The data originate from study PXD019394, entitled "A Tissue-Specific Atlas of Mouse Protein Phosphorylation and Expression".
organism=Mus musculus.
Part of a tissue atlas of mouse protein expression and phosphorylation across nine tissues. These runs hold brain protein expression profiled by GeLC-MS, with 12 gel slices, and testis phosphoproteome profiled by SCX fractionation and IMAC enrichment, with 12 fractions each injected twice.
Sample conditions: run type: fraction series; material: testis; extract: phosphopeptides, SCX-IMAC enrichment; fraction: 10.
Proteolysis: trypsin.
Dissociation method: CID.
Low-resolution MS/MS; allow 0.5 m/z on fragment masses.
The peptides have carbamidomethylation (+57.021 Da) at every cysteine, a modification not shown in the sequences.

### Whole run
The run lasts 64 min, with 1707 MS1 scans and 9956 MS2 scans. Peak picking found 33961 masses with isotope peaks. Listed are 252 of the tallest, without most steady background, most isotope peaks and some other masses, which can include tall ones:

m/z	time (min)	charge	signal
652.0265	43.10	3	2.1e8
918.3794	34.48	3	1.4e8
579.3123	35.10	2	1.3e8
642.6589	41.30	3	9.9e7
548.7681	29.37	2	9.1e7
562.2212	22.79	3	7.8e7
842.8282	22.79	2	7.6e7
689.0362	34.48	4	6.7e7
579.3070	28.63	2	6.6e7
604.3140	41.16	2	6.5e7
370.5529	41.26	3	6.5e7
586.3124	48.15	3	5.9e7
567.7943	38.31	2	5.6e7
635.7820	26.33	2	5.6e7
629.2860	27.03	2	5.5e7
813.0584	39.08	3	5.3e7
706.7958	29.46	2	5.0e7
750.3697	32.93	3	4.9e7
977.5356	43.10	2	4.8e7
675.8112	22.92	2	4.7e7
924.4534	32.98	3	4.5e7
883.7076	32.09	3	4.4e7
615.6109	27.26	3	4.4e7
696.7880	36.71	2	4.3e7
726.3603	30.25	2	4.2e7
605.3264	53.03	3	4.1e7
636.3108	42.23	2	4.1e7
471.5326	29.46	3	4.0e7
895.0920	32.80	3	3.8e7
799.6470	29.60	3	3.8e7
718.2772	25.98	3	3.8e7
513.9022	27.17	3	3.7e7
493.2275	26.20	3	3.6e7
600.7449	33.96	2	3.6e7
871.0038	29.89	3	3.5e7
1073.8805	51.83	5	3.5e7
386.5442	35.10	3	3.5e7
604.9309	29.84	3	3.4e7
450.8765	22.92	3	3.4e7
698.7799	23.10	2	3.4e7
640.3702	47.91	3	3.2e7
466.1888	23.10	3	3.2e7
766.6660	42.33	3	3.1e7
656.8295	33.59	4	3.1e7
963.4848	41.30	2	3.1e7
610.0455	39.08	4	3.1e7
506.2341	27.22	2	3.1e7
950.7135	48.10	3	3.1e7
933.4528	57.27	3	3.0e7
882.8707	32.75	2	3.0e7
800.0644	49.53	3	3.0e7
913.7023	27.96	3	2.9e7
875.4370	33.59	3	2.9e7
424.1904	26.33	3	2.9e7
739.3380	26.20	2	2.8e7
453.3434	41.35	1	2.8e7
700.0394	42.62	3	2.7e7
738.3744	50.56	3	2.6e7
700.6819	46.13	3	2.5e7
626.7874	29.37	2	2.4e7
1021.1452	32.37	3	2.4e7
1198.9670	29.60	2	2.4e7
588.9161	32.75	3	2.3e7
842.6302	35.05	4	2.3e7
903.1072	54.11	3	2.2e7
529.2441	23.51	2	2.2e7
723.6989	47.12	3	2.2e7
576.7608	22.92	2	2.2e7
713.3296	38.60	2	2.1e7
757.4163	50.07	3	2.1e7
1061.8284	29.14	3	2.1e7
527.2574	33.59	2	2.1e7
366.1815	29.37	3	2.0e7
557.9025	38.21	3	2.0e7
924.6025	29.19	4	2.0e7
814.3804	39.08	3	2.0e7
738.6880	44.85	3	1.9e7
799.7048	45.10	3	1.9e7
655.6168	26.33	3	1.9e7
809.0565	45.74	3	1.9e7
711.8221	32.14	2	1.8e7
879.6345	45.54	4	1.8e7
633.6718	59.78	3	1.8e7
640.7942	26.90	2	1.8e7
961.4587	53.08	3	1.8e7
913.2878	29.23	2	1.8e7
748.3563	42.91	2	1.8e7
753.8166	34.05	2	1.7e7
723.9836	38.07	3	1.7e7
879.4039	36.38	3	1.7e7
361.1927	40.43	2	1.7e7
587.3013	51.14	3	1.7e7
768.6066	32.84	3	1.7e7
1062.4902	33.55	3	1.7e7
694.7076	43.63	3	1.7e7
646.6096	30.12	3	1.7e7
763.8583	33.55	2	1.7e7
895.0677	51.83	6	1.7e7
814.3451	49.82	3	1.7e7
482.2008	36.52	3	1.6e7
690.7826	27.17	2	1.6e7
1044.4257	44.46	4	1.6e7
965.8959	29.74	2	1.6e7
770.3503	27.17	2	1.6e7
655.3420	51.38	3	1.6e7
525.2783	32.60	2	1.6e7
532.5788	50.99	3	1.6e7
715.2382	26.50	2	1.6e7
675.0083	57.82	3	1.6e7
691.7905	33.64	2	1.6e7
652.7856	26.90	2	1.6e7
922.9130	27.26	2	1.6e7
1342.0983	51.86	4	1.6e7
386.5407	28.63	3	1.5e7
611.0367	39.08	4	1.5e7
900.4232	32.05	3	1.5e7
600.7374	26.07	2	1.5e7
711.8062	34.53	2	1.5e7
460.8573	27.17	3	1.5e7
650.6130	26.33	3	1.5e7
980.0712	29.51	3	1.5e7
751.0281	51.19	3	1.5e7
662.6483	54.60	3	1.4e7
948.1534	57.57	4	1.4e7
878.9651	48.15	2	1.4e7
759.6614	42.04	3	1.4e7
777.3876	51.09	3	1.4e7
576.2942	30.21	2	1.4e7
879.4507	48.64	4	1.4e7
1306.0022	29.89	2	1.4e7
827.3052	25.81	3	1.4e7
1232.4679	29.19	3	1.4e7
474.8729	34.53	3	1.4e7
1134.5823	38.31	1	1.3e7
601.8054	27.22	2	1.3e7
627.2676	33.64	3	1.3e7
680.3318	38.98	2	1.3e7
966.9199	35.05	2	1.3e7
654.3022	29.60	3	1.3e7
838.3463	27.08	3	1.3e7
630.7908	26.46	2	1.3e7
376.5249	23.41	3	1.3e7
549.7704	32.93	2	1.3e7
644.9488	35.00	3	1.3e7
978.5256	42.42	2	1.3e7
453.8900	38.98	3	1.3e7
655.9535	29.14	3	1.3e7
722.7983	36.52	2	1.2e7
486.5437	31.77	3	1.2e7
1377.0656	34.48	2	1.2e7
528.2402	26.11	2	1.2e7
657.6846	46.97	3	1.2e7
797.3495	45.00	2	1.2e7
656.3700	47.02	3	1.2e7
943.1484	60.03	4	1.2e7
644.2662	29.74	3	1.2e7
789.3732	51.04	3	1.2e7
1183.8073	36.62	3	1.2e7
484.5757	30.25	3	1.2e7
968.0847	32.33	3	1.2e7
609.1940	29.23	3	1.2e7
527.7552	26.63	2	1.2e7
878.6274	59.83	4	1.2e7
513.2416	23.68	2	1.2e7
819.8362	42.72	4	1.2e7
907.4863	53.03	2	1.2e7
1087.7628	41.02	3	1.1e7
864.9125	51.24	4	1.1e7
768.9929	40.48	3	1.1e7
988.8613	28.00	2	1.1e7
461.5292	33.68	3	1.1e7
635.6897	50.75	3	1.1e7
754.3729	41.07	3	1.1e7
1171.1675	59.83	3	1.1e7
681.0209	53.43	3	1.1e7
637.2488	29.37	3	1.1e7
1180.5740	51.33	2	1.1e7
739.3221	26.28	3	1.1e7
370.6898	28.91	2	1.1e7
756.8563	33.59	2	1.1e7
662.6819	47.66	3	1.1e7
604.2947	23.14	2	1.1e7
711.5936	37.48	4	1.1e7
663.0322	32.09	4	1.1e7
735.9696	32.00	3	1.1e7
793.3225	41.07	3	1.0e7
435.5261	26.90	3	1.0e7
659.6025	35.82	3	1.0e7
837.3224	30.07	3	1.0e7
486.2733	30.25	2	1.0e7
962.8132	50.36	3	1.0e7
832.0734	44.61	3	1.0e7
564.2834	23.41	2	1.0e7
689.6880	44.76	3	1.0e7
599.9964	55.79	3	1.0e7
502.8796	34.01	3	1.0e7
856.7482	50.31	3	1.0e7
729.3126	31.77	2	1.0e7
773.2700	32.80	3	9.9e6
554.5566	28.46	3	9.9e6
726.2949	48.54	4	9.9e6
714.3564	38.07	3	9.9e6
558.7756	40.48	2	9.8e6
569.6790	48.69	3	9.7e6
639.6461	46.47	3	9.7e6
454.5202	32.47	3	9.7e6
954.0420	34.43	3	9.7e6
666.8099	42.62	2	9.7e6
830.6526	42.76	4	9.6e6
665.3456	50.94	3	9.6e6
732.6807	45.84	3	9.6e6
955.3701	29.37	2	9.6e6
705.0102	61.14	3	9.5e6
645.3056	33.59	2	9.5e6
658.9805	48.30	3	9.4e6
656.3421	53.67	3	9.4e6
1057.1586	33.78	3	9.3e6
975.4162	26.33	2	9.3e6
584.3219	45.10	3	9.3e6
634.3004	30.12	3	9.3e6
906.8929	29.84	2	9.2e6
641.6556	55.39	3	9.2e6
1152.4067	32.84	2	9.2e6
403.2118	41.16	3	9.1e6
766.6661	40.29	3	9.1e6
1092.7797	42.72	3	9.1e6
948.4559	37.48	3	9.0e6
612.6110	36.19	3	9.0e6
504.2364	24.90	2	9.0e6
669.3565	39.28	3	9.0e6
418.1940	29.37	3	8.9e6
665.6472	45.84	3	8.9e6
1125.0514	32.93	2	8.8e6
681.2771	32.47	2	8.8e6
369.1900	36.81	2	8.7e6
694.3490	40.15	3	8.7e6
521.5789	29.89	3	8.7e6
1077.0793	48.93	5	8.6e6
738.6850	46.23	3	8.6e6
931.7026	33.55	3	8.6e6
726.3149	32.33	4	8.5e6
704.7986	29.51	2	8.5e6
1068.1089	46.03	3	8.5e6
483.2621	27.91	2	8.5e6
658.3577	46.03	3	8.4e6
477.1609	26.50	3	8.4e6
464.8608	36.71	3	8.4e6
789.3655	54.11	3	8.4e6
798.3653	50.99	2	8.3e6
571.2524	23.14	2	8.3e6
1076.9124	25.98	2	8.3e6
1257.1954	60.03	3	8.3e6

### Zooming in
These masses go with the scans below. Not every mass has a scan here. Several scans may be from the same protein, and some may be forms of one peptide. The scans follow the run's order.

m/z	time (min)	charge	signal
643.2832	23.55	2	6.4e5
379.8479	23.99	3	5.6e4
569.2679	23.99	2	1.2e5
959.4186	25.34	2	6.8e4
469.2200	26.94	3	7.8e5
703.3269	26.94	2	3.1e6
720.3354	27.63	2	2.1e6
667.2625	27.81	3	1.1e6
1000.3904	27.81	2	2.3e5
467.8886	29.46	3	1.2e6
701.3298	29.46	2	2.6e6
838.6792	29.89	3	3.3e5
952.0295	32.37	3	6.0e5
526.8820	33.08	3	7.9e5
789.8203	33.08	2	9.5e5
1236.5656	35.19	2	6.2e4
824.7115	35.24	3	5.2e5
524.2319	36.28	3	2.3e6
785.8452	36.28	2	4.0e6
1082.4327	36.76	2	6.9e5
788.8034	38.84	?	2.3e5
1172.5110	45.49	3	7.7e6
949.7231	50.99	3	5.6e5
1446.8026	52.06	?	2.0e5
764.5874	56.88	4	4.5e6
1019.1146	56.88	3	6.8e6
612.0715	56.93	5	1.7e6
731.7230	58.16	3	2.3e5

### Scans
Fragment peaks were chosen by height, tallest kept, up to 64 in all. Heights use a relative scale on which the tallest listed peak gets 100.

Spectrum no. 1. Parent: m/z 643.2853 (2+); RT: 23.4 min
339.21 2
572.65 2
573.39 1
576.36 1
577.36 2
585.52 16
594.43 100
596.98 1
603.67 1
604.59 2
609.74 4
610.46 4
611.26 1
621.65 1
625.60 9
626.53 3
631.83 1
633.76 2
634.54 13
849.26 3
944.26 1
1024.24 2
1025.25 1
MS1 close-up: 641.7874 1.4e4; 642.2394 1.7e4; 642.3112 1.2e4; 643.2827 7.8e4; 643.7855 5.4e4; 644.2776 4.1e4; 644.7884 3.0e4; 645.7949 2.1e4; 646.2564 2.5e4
Candidate: RIS[Phospho]GSECATPK (likely); alternatively RISGS[Phospho]ECATPK (unlikely)
From: Transcription initiation factor TFIID subunit 3 (Taf3, Q5HZG4)
Assigned peaks (best match): {"b3-H3PO4": 339.21, "precursor-H3PO4(2+)": 594.43, "precursor-H2O(2+)": 634.54, "y8": 849.26, "b9-H2O": 1024.24}

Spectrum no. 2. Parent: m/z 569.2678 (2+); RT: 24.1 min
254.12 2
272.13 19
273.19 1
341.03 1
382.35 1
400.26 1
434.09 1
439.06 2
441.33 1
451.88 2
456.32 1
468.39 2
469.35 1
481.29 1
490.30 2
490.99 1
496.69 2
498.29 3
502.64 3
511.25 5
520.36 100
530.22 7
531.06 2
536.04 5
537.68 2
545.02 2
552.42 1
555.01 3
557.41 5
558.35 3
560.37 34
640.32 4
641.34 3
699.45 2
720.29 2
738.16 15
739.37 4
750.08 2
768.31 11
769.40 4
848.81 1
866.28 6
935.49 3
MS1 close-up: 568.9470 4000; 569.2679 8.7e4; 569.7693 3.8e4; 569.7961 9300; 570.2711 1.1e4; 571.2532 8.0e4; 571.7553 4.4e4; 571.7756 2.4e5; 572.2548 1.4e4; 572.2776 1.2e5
Candidate: ASLKPSDS[Phospho]PR (confident)
From: Zinc finger protein 532 (Znf532, Q6NXK2)
Assigned peaks: {"y2 or b3": 272.13, "y8(2+)": 490.30, "precursor-H3PO4(2+)": 520.36, "y4-H2O": 536.04, "precursor-H2O(2+)": 560.37, "y6-H3PO4": 640.32, "y6": 738.16, "y7-H3PO4 or b8-H3PO4": 768.31}

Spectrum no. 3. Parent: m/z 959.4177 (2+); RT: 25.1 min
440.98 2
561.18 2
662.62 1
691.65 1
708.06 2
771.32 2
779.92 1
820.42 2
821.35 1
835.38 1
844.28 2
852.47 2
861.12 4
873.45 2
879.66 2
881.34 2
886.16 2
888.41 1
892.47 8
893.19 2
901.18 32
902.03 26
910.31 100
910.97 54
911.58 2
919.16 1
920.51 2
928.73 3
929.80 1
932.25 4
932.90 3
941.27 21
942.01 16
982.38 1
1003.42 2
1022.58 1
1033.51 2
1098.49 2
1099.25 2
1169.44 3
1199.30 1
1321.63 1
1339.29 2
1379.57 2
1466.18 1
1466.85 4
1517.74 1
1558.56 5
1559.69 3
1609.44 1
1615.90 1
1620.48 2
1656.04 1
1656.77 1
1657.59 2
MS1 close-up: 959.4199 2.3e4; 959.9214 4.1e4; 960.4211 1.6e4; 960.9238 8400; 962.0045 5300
Candidate: RQS[Phospho]SGSTTNVASTPSDSR (possible); alternatively RQSS[Phospho]GSTTNVASTPSDSR (unlikely); alternatively RQSSGS[Phospho]TTNVASTPSDSR (unlikely)
From: CLIP-associating protein 1 (Clasp1, A0A087WQ31)
Assigned peaks (best match): {"y5": 561.18, "b15(2+)": 771.32, "y17(2+)": 881.34, "b9-H3PO4": 901.18, "precursor-H3PO4(2+)": 910.31, "b10": 1098.49, "b11": 1169.44, "b16-H3PO4": 1558.56, "b16-H3PO4 M+1": 1559.69}

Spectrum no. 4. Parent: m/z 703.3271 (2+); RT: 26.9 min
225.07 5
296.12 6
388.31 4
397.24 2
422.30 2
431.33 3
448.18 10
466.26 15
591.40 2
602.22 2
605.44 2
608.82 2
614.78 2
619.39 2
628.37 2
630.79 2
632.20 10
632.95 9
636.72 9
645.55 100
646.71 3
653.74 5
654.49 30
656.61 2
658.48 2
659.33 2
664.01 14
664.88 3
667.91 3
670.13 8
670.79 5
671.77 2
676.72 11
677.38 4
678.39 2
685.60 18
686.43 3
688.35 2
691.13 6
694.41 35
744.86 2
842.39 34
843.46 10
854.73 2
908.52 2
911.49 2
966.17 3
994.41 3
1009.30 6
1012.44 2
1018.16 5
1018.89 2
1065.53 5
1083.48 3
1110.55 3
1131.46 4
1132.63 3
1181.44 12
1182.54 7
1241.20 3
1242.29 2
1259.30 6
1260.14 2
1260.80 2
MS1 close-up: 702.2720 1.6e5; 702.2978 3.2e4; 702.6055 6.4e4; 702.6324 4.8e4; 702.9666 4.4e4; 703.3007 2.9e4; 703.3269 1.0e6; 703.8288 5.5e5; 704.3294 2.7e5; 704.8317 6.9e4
Candidate: SHATS[Phospho]PGSNVIQK (confident)
From: Centrosomal protein of 85 kDa (Cep85, Q8BMK0)
Assigned peaks: {"b2": 225.07, "b3": 296.12, "y3": 388.31, "b4": 397.24, "b5-H3PO4": 466.26, "precursor-H3PO4(2+)": 654.49, "y6": 688.35, "precursor-H2O(2+)": 694.41, "y8": 842.39, "y8 M+1": 843.46, "y9-H3PO4": 911.49, "y9": 1009.30, "y10-H3PO4": 1012.44, "b10": 1018.16, "y11-H3PO4": 1083.48, "y10": 1110.55, "b11": 1131.46, "b11 M+1": 1132.63, "y11": 1181.44, "y11 M+1": 1182.54, "b12": 1259.30, "b12 M+1": 1260.14}

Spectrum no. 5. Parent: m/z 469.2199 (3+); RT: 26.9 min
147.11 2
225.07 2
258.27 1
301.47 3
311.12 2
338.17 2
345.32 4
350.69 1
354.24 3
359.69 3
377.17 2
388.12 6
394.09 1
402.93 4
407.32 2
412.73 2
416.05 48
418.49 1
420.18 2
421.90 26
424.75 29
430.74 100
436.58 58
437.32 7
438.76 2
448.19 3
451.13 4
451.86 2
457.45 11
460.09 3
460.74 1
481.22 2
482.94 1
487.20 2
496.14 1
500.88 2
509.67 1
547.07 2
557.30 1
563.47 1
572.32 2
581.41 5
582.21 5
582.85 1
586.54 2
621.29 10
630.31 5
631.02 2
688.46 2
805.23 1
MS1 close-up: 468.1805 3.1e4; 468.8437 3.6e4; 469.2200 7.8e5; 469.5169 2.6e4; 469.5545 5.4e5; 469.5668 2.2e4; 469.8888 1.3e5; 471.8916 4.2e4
Candidate: SHATS[Phospho]PGSNVIQK (likely); alternatively SHAT[Phospho]SPGSNVIQK (unlikely); alternatively S[Phospho]HATSPGSNVIQK (unlikely)
From: Centrosomal protein of 85 kDa (Cep85, Q8BMK0)
Assigned peaks (best match): {"y1": 147.11, "b8-H3PO4(2+)": 354.24, "b7(2+)": 359.69, "y3": 388.12, "y8(2+)": 421.90, "precursor-H3PO4(3+)": 436.58, "b9-H2O(2+)": 451.13, "b9(2+)": 460.09, "b10-H2O(2+)": 500.88, "b12-H3PO4(2+)": 581.41, "b12-H2O(2+)": 621.29, "b12(2+)": 630.31}

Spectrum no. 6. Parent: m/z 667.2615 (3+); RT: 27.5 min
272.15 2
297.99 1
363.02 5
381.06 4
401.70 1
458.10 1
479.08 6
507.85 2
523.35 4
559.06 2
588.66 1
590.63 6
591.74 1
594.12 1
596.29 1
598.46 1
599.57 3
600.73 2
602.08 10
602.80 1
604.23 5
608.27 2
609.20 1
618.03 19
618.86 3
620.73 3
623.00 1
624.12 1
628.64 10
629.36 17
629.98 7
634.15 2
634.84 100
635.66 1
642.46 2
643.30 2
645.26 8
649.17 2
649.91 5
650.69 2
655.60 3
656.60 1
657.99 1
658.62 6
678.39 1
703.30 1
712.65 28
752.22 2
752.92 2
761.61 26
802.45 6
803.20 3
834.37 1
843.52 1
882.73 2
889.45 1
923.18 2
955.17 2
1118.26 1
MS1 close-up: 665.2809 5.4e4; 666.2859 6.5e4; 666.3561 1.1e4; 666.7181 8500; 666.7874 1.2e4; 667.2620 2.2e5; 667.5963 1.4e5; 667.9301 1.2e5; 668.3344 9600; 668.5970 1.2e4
Candidate: HCT[Phospho]PS[Phospho]PDRSPELSSNR (confident)
From: RNA-binding protein 15 (Rbm15, Q0VBL3)
Assigned peaks: {"b3-H3PO4": 381.06, "b3": 479.08, "y9(2+)": 523.35, "b9-H2O(2+)": 590.63, "y11(2+)": 629.36, "precursor-H3PO4(3+)": 634.84, "b5-H3PO4": 645.26, "y13(2+)": 761.61, "y7": 802.45, "y14-H3PO4(2+)": 803.20}

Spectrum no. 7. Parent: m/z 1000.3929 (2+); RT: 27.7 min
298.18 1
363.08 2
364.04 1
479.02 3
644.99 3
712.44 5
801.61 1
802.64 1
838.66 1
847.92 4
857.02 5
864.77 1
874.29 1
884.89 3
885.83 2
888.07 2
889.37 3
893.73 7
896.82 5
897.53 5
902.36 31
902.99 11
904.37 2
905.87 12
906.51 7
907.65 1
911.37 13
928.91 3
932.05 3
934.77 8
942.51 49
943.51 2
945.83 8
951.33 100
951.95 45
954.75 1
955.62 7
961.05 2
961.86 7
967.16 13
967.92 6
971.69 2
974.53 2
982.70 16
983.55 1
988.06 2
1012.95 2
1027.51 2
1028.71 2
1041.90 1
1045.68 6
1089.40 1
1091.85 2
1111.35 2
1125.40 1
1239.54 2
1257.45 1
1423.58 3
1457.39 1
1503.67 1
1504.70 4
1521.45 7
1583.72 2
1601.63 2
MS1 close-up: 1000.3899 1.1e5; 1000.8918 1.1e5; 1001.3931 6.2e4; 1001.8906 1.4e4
Candidate: HCT[Phospho]PS[Phospho]PDRSPELSSNR (confident)
From: RNA-binding protein 15 (Rbm15, Q0VBL3)
Assigned peaks: {"b3": 479.02, "y13-H3PO4(2+)": 712.44, "y8": 889.37, "y15(2+)": 932.05, "precursor-H3PO4(2+)": 951.33, "y9-H2O": 1027.51, "y9": 1045.68, "b8": 1111.35, "y13-NH3": 1504.70}

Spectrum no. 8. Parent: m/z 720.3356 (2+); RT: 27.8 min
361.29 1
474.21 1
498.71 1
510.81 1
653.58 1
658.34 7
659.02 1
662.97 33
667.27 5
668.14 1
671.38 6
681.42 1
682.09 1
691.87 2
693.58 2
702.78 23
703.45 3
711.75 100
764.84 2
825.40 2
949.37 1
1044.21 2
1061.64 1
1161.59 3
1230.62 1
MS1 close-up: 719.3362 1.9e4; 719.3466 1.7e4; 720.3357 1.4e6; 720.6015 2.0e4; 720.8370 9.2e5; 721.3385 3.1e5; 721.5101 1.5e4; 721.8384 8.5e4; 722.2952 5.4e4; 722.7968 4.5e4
Candidate: QGSGRES[Phospho]PSLVSR (likely)
From: Ataxin-2-like protein (Atxn2l, Q7TQH0), if the peptide is right
Assigned peaks: {"y6": 658.34, "precursor-H2O(2+)": 711.75, "y7": 825.40, "b11-NH3": 1161.59}

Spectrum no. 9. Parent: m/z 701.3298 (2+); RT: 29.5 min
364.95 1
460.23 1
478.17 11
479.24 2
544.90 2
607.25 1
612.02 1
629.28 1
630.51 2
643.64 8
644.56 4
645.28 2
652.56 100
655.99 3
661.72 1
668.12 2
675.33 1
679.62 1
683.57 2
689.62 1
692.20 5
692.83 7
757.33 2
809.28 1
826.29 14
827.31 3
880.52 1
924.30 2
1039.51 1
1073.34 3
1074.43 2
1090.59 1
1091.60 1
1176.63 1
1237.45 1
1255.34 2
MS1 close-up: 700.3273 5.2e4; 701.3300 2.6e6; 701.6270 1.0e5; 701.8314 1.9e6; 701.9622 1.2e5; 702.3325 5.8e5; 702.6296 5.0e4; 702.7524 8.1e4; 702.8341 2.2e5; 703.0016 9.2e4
Candidate: TNLSGRQS[Phospho]PSFK (probable)
From: Serine/threonine-protein phosphatase 4 regulatory subunit 3A (Ppp4r3a, Q6P2K6)
Assigned peaks: {"y4": 478.17, "y4 M+1": 479.24, "b6": 629.28, "precursor-H3PO4(2+)": 652.56, "y6-H3PO4": 675.33, "precursor-H2O(2+)": 692.20, "b7": 757.33, "b8-H3PO4": 826.29, "b8-H3PO4 M+1": 827.31, "b8": 924.30, "y9": 1073.34, "y9 M+1": 1074.43, "b11": 1255.34}

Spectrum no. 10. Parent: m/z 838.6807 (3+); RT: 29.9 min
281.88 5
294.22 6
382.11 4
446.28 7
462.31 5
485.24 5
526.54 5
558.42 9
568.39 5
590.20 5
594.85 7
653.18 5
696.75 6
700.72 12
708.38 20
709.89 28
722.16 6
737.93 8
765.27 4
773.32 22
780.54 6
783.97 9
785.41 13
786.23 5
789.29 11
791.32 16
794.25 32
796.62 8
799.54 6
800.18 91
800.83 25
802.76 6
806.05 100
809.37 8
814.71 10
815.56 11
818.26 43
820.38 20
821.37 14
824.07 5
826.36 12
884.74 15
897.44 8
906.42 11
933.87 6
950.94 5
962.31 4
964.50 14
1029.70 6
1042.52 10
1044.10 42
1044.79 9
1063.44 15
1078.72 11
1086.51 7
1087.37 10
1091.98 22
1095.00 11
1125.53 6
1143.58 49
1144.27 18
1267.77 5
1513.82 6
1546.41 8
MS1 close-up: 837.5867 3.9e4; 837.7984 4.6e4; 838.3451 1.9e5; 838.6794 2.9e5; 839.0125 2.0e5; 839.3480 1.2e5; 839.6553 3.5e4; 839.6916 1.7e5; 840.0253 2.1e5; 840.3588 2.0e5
Candidate: unknown

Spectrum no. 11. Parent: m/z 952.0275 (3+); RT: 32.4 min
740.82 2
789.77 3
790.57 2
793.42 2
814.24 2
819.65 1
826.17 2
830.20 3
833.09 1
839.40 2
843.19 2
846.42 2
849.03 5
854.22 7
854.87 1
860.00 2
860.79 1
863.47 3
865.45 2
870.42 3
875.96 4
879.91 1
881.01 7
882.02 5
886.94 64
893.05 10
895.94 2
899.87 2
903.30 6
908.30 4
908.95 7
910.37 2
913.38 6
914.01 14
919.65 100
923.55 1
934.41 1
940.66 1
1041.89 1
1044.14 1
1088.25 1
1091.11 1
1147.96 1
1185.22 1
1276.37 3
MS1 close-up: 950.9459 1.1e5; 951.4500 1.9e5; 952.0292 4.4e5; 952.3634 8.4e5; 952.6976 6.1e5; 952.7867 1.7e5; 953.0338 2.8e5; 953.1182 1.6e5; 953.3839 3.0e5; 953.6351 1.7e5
Candidate: no reliable match

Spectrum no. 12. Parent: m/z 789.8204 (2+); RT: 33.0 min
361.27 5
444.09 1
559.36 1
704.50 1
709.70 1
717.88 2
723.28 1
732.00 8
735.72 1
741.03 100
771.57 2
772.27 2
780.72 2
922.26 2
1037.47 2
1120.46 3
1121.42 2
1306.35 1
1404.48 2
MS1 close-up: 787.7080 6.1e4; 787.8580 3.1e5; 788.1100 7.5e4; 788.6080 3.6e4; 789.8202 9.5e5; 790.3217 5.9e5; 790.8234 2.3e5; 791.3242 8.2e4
Candidate: GSSFQSGRDDT[Phospho]WR (confident)
From: Exocyst complex component 2 (Exoc2, Q9D4H1)
Assigned peaks: {"y4-H3PO4": 559.36, "precursor-H3PO4(2+)": 741.03, "y5": 772.27, "b10": 1037.47, "b11-H3PO4": 1120.46, "b11-H3PO4 M+1": 1121.42, "b12": 1404.48}

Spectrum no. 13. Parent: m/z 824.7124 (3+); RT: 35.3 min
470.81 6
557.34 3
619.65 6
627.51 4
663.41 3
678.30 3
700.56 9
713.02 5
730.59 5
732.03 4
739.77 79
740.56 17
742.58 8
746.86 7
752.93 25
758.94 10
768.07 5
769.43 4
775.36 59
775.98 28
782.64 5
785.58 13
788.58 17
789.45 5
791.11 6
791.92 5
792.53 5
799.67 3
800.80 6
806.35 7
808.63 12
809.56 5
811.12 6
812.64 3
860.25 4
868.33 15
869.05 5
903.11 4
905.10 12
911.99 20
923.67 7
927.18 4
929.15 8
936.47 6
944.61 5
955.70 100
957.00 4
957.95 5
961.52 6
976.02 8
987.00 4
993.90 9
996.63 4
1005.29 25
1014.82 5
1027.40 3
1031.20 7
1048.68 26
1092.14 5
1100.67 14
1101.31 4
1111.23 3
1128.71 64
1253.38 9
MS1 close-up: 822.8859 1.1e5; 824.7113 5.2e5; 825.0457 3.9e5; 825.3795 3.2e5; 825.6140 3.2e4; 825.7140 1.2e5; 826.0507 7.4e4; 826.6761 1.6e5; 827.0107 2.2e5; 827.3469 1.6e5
Candidate: SECSVSSSVAPKPEAQQVMYCK (confident)
From: Mitotic checkpoint serine/threonine-protein kinase BUB1 (Bub1, O08901)
Assigned peaks: {"y5": 700.56, "y12(2+)": 739.77, "y20(3+)": 752.93, "b15(2+)": 758.94, "y13(2+)": 775.36, "b8-H2O": 806.35, "y15(2+)": 868.33, "y16(2+)": 911.99, "b18(2+)": 936.47, "y17(2+)": 955.70, "y18(2+)": 1005.29, "y8": 1027.40, "y19(2+)": 1048.68, "y20(2+)": 1128.71, "y10": 1253.38}

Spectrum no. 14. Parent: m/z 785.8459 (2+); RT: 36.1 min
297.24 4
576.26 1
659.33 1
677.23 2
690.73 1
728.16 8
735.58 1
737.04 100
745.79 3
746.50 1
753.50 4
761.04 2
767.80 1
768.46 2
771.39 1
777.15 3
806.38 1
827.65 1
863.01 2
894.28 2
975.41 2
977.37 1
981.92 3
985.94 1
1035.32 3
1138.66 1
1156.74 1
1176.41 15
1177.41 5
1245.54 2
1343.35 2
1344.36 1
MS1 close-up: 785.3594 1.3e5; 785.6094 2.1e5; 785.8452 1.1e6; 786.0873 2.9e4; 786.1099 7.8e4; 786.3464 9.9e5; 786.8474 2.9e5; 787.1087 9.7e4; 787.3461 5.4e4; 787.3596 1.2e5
Candidate: RAS[Phospho]PLCETSAGWR (probable)
From: RNA-binding protein 15 (Rbm15, Q0VBL3)
Assigned peaks: {"b3-H3PO4": 297.24, "y6": 677.23, "precursor-H3PO4(2+)": 737.04, "b7": 894.28, "y10": 1176.41, "y10 M+1": 1177.41, "y11-H3PO4": 1245.54}

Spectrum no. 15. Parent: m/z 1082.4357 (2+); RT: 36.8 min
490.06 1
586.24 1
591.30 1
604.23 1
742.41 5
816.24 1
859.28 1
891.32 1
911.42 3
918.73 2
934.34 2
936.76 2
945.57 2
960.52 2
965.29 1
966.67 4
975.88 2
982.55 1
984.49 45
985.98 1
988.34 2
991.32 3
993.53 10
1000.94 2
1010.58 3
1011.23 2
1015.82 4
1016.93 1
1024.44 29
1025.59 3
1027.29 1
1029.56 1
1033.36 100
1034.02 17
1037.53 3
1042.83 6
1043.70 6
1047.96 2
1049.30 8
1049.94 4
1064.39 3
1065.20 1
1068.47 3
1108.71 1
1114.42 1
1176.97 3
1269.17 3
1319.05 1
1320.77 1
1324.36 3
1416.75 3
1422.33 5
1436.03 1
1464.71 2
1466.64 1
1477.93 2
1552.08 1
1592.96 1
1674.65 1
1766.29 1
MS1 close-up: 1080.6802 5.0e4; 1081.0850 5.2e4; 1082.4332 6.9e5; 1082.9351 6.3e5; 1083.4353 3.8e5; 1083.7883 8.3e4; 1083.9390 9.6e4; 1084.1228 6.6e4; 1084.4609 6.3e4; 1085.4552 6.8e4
Candidate: IMGFHRPGS[Phospho]GS[Phospho]EEENQTK (possible); alternatively IMGFHRPGS[Phospho]GSEEENQT[Phospho]K (unlikely); alternatively IMGFHRPGSGS[Phospho]EEENQT[Phospho]K (unlikely)
From: Guided entry of tail-anchored proteins factor CAMLG (Camlg, P49070)
Assigned peaks (best match): {"b6": 742.41, "y16-H3PO4(2+)": 911.42, "precursor-H3PO4(2+)": 1033.36, "y12-H3PO4": 1324.36, "b12": 1416.75, "y12": 1422.33}

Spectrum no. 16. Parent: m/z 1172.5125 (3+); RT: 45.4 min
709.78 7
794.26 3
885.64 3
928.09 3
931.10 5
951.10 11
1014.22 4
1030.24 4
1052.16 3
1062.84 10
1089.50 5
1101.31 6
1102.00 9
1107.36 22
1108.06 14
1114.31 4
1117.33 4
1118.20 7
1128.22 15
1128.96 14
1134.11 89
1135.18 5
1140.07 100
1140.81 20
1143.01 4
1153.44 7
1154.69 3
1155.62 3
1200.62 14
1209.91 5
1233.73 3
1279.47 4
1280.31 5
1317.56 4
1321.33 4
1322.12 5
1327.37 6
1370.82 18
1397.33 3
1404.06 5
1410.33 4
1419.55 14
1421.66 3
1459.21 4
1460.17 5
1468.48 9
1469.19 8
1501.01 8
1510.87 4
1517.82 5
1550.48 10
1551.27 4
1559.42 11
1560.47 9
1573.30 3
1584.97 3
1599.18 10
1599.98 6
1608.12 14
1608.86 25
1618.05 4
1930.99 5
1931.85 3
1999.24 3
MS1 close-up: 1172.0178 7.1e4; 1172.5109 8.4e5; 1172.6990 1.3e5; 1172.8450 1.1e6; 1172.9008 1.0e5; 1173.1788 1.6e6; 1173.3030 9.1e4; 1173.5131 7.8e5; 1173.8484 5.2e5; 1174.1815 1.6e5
Candidate: SQDSYPVSPRPFSS[Phospho]PSMS[Phospho]PSHGMSIHSLAPGK (unlikely); alternatively SQDSYPVSPRPFSS[Phospho]PSMSPS[Phospho]HGMSIHSLAPGK (unlikely); alternatively SQDSYPVS[Phospho]PRPFSSPSMS[Phospho]PSHGMSIHSLAPGK (unlikely); alternatively SQDSYPVS[Phospho]PRPFSSPSMSPS[Phospho]HGMSIHSLAPGK (unlikely)
From: Ran-binding protein 9 (Ranbp9, P69566), if the peptide is right
Assigned peaks (best match): {"y18(2+)": 951.10, "y29(3+)": 1062.84, "b10": 1117.33, "precursor-H3PO4(3+)": 1140.07, "b21(2+)": 1209.91, "y25-H3PO4(2+)": 1321.33, "b25(2+)": 1404.06, "y26(2+) or y27-H3PO4(2+)": 1419.55, "y27(2+)": 1468.48, "y28-H3PO4(2+)": 1501.01, "b14-H3PO4": 1517.82, "b29-H3PO4(2+)": 1559.42, "b29-H2O(2+)": 1599.18, "b29(2+) or b30-H3PO4(2+)": 1608.12, "b17": 1930.99, "b17 M+1": 1931.85}

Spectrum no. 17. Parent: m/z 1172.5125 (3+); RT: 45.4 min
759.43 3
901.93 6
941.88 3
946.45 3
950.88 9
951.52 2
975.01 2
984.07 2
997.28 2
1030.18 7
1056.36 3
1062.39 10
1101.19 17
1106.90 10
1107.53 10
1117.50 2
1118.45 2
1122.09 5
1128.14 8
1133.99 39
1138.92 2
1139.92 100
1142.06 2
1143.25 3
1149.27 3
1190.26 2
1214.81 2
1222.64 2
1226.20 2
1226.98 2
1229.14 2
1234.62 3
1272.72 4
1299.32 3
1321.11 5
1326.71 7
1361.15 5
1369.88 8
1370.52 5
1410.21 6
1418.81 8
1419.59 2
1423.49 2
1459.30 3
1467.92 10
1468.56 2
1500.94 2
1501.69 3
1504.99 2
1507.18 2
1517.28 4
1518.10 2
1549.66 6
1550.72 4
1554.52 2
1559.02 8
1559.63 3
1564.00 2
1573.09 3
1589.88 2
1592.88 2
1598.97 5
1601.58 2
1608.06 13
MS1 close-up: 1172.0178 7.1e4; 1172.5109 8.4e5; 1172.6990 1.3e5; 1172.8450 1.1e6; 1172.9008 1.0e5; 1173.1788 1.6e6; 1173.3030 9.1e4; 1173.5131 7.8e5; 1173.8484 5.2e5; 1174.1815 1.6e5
Candidate: SQDSYPVSPRPFSS[Phospho]PSMS[Phospho]PSHGMSIHSLAPGK (possible); alternatively SQDSYPVSPRPFS[Phospho]SPSMS[Phospho]PSHGMSIHSLAPGK (unlikely); alternatively SQDSYPVSPRPFSSPS[Phospho]MS[Phospho]PSHGMSIHSLAPGK (unlikely); alternatively SQDSYPVSPRPFSS[Phospho]PS[Phospho]MSPSHGMSIHSLAPGK (unlikely)
From: Ran-binding protein 9 (Ranbp9, P69566), if the peptide is right
Assigned peaks (best match): {"y18(2+)": 950.88, "y29(3+)": 1062.39, "y30(3+)": 1101.19, "b10": 1117.50, "b10 M+1": 1118.45, "precursor-H3PO4(3+)": 1139.92, "y12": 1234.62, "y25-H3PO4(2+)": 1321.11, "y24(2+)": 1326.71, "y14": 1418.81, "y27(2+)": 1467.92, "y28-H3PO4(2+)": 1500.94, "y28(2+)": 1549.66, "b29(2+) or b30-H3PO4(2+)": 1608.06}

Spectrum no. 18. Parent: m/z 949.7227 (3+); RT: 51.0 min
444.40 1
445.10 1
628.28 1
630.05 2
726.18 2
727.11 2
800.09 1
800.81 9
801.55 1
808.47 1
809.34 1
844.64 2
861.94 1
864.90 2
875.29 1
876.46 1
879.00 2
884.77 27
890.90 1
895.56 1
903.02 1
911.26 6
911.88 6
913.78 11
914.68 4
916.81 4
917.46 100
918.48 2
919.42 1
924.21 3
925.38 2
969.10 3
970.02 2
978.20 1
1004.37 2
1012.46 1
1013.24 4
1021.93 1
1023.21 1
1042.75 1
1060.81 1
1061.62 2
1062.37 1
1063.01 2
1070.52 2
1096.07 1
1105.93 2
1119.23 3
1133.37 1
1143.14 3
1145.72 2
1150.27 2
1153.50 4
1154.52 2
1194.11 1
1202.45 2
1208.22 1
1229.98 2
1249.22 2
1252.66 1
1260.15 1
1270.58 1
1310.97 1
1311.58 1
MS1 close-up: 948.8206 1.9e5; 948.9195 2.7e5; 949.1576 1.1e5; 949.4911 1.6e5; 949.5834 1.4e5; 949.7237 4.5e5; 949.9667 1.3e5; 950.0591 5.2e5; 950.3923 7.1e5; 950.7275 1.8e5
Candidate: KAEDS[Phospho]DS[Phospho]EPEPEDNVRLWEAGWK (confident)
From: 5'-3' exoribonuclease 2 (Xrn2, Q9DBR1)
Assigned peaks: {"y10(2+)": 630.05, "y13(2+)": 800.81, "y14(2+)": 864.90, "y15(2+)": 913.78, "precursor-H3PO4(3+)": 917.46, "b8-H3PO4": 924.21, "b8-H3PO4 M+1": 925.38, "y16-H2O(2+)": 969.10, "y17(2+)": 1061.62, "y19-H3PO4(2+)": 1153.50}

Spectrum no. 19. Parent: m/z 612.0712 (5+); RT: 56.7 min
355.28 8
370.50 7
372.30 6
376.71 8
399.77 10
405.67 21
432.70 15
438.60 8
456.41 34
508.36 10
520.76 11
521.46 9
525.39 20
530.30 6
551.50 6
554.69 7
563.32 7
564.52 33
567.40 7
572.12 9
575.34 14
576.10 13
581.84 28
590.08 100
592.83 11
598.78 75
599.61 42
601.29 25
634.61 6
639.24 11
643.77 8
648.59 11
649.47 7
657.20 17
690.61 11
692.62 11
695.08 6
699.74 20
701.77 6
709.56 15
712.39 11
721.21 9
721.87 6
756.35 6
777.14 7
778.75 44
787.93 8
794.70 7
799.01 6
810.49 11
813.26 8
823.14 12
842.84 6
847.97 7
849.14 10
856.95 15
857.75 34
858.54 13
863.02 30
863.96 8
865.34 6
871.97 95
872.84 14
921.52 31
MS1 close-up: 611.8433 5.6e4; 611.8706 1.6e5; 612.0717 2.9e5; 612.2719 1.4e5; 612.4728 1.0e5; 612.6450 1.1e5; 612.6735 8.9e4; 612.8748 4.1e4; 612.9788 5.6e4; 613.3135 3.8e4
Candidate: DQDS[Phospho]SDDERALEDWVSSETTALPRPR at M+1 (possible); alternatively DQDSS[Phospho]DDERALEDWVSSETTALPRPR at M+1 (possible); alternatively DQDSSDDERALEDWVS[Phospho]SETTALPRPR at M+1 (unlikely)
From: DDB1- and CUL4-associated factor 8 (Dcaf8, Q8N7N5)
Assigned peaks (best match): {"y6(2+)": 355.28, "y8(2+)": 456.41, "y9(2+)": 520.76, "y4": 525.39, "b10-H3PO4(2+)": 551.50, "y10(2+) or b9(2+)": 564.52, "y6": 709.56, "b12(2+)": 721.21, "b13(2+)": 778.75, "y7": 810.49, "b14-H3PO4(2+)": 823.14, "b14-H2O(2+)": 863.02, "b14(2+)": 871.97, "b15(2+)": 921.52}

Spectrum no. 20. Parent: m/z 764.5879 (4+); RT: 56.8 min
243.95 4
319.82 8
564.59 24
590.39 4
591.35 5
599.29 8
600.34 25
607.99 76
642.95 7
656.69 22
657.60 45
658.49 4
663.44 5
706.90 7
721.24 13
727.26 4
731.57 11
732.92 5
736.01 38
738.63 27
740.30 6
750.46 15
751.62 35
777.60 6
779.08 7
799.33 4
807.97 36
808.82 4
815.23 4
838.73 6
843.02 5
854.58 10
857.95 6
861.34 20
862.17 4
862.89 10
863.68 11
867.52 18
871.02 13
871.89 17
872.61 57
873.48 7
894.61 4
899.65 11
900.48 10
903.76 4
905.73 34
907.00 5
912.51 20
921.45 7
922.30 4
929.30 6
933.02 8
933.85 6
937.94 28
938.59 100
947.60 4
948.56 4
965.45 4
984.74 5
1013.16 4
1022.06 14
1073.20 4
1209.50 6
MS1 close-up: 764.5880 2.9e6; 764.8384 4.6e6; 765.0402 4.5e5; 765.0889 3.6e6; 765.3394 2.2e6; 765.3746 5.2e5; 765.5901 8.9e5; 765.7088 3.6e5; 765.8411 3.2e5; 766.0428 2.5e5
Candidate: DQDS[Phospho]SDDERALEDWVSSETTALPRPR (possible); alternatively DQDSS[Phospho]DDERALEDWVSSETTALPRPR (possible)
From: DDB1- and CUL4-associated factor 8 (Dcaf8, Q8N7N5)
Assigned peaks (best match): {"b2": 243.95, "y5(2+)": 319.82, "y10(2+) or b9(2+)": 564.59, "b10(2+)": 600.34, "b11-H3PO4(2+) or y11(2+)": 607.99, "b11(2+)": 656.69, "y12(2+)": 657.60, "b12(2+)": 721.24, "y19(3+)": 738.63, "y13(2+)": 750.46, "y14(2+)": 807.97, "b7": 843.02, "b14-H2O(2+)": 862.89, "b14(2+)": 871.89, "y15(2+) or b15-H3PO4(2+)": 872.61, "y8-NH3": 894.61, "y24-H3PO4(3+)": 905.73, "b15-H2O(2+)": 912.51, "b15(2+)": 921.45, "y24(3+)": 938.59, "b21(2+)": 1209.50}

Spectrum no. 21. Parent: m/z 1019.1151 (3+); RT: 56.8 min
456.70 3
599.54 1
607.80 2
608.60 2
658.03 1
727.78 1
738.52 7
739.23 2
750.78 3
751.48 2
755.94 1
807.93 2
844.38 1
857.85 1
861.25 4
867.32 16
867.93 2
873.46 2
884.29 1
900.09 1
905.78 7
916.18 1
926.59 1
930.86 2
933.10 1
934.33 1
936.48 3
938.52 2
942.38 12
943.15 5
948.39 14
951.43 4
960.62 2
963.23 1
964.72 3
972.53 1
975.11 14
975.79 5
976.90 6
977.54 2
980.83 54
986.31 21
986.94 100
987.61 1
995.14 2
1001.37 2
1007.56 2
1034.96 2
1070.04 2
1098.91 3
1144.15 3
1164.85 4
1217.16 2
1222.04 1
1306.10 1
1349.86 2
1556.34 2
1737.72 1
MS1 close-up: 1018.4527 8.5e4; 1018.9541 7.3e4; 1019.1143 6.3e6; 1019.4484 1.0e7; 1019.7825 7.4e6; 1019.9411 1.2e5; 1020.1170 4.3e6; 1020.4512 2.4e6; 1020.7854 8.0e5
Candidate: DQDS[Phospho]SDDERALEDWVSSETTALPRPR (possible); alternatively DQDSS[Phospho]DDERALEDWVSSETTALPRPR (possible)
From: DDB1- and CUL4-associated factor 8 (Dcaf8, Q8N7N5)
Assigned peaks (best match): {"y19(3+)": 738.52, "y13(2+)": 750.78, "y23-H3PO4(3+)": 867.32, "y25-H3PO4(3+)": 948.39, "y25-H2O(3+) or y25-NH3(3+)": 975.11, "y25(3+)": 980.83, "precursor-H3PO4(3+)": 986.94}

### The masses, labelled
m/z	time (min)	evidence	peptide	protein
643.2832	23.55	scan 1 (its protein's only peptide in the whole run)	RIS[Phospho]GSECATPK (site uncertain)	Taf3 (rests on one peptide)
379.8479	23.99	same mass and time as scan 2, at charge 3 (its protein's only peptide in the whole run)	ASLKPSDS[Phospho]PR	Znf532 (rests on one peptide)
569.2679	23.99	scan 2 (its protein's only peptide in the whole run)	ASLKPSDS[Phospho]PR	Znf532 (rests on one peptide)
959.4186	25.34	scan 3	RQS[Phospho]SGSTTNVASTPSDSR (site uncertain)	Clasp1
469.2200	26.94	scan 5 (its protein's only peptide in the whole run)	SHATS[Phospho]PGSNVIQK (site uncertain)	Cep85 (rests on one peptide)
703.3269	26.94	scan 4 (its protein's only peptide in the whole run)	SHATS[Phospho]PGSNVIQK	Cep85 (rests on one peptide)
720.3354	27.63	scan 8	QGSGRES[Phospho]PSLVSR (uncertain)	Atxn2l, if the peptide is right
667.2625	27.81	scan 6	HCT[Phospho]PS[Phospho]PDRSPELSSNR	Rbm15
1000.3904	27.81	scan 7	HCT[Phospho]PS[Phospho]PDRSPELSSNR	Rbm15
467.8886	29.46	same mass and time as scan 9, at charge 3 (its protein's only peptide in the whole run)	TNLSGRQS[Phospho]PSFK	Ppp4r3a (rests on one peptide)
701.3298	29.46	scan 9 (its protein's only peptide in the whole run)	TNLSGRQS[Phospho]PSFK	Ppp4r3a (rests on one peptide)
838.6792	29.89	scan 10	not assigned	-
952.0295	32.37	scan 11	not assigned	-
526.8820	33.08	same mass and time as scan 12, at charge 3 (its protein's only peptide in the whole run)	GSSFQSGRDDT[Phospho]WR	Exoc2 (rests on one peptide)
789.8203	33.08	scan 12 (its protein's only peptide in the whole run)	GSSFQSGRDDT[Phospho]WR	Exoc2 (rests on one peptide)
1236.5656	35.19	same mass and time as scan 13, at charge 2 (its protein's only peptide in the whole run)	SECSVSSSVAPKPEAQQVMYCK	Bub1 (rests on one peptide)
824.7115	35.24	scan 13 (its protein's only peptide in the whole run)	SECSVSSSVAPKPEAQQVMYCK	Bub1 (rests on one peptide)
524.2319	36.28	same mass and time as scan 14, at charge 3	RAS[Phospho]PLCETSAGWR	Rbm15
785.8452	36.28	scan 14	RAS[Phospho]PLCETSAGWR	Rbm15
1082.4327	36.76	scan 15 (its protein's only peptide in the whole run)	IMGFHRPGS[Phospho]GS[Phospho]EEENQTK (site uncertain)	Camlg (rests on one peptide)
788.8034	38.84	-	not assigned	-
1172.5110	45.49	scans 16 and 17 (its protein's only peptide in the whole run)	SQDSYPVSPRPFSS[Phospho]PSMS[Phospho]PSHGMSIHSLAPGK (only a guess)	Ranbp9, if the peptide is right (rests on one peptide)
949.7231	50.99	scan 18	KAEDS[Phospho]DS[Phospho]EPEPEDNVRLWEAGWK	Xrn2
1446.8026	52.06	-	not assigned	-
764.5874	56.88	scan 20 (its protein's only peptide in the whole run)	DQDS[Phospho]SDDERALEDWVSSETTALPRPR (site uncertain)	Dcaf8 (rests on one peptide)
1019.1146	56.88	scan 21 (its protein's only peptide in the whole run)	DQDS[Phospho]SDDERALEDWVSSETTALPRPR (site uncertain)	Dcaf8 (rests on one peptide)
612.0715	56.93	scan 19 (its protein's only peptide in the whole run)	DQDS[Phospho]SDDERALEDWVSSETTALPRPR at M+1 (site uncertain)	Dcaf8 (rests on one peptide)
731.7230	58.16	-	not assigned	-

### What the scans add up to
- Scans 6, 7 and 14: 2 peptides of RNA-binding protein 15 (Rbm15, Q0VBL3). These scans cover residues 18-30 and 666-681 of its 962 residues.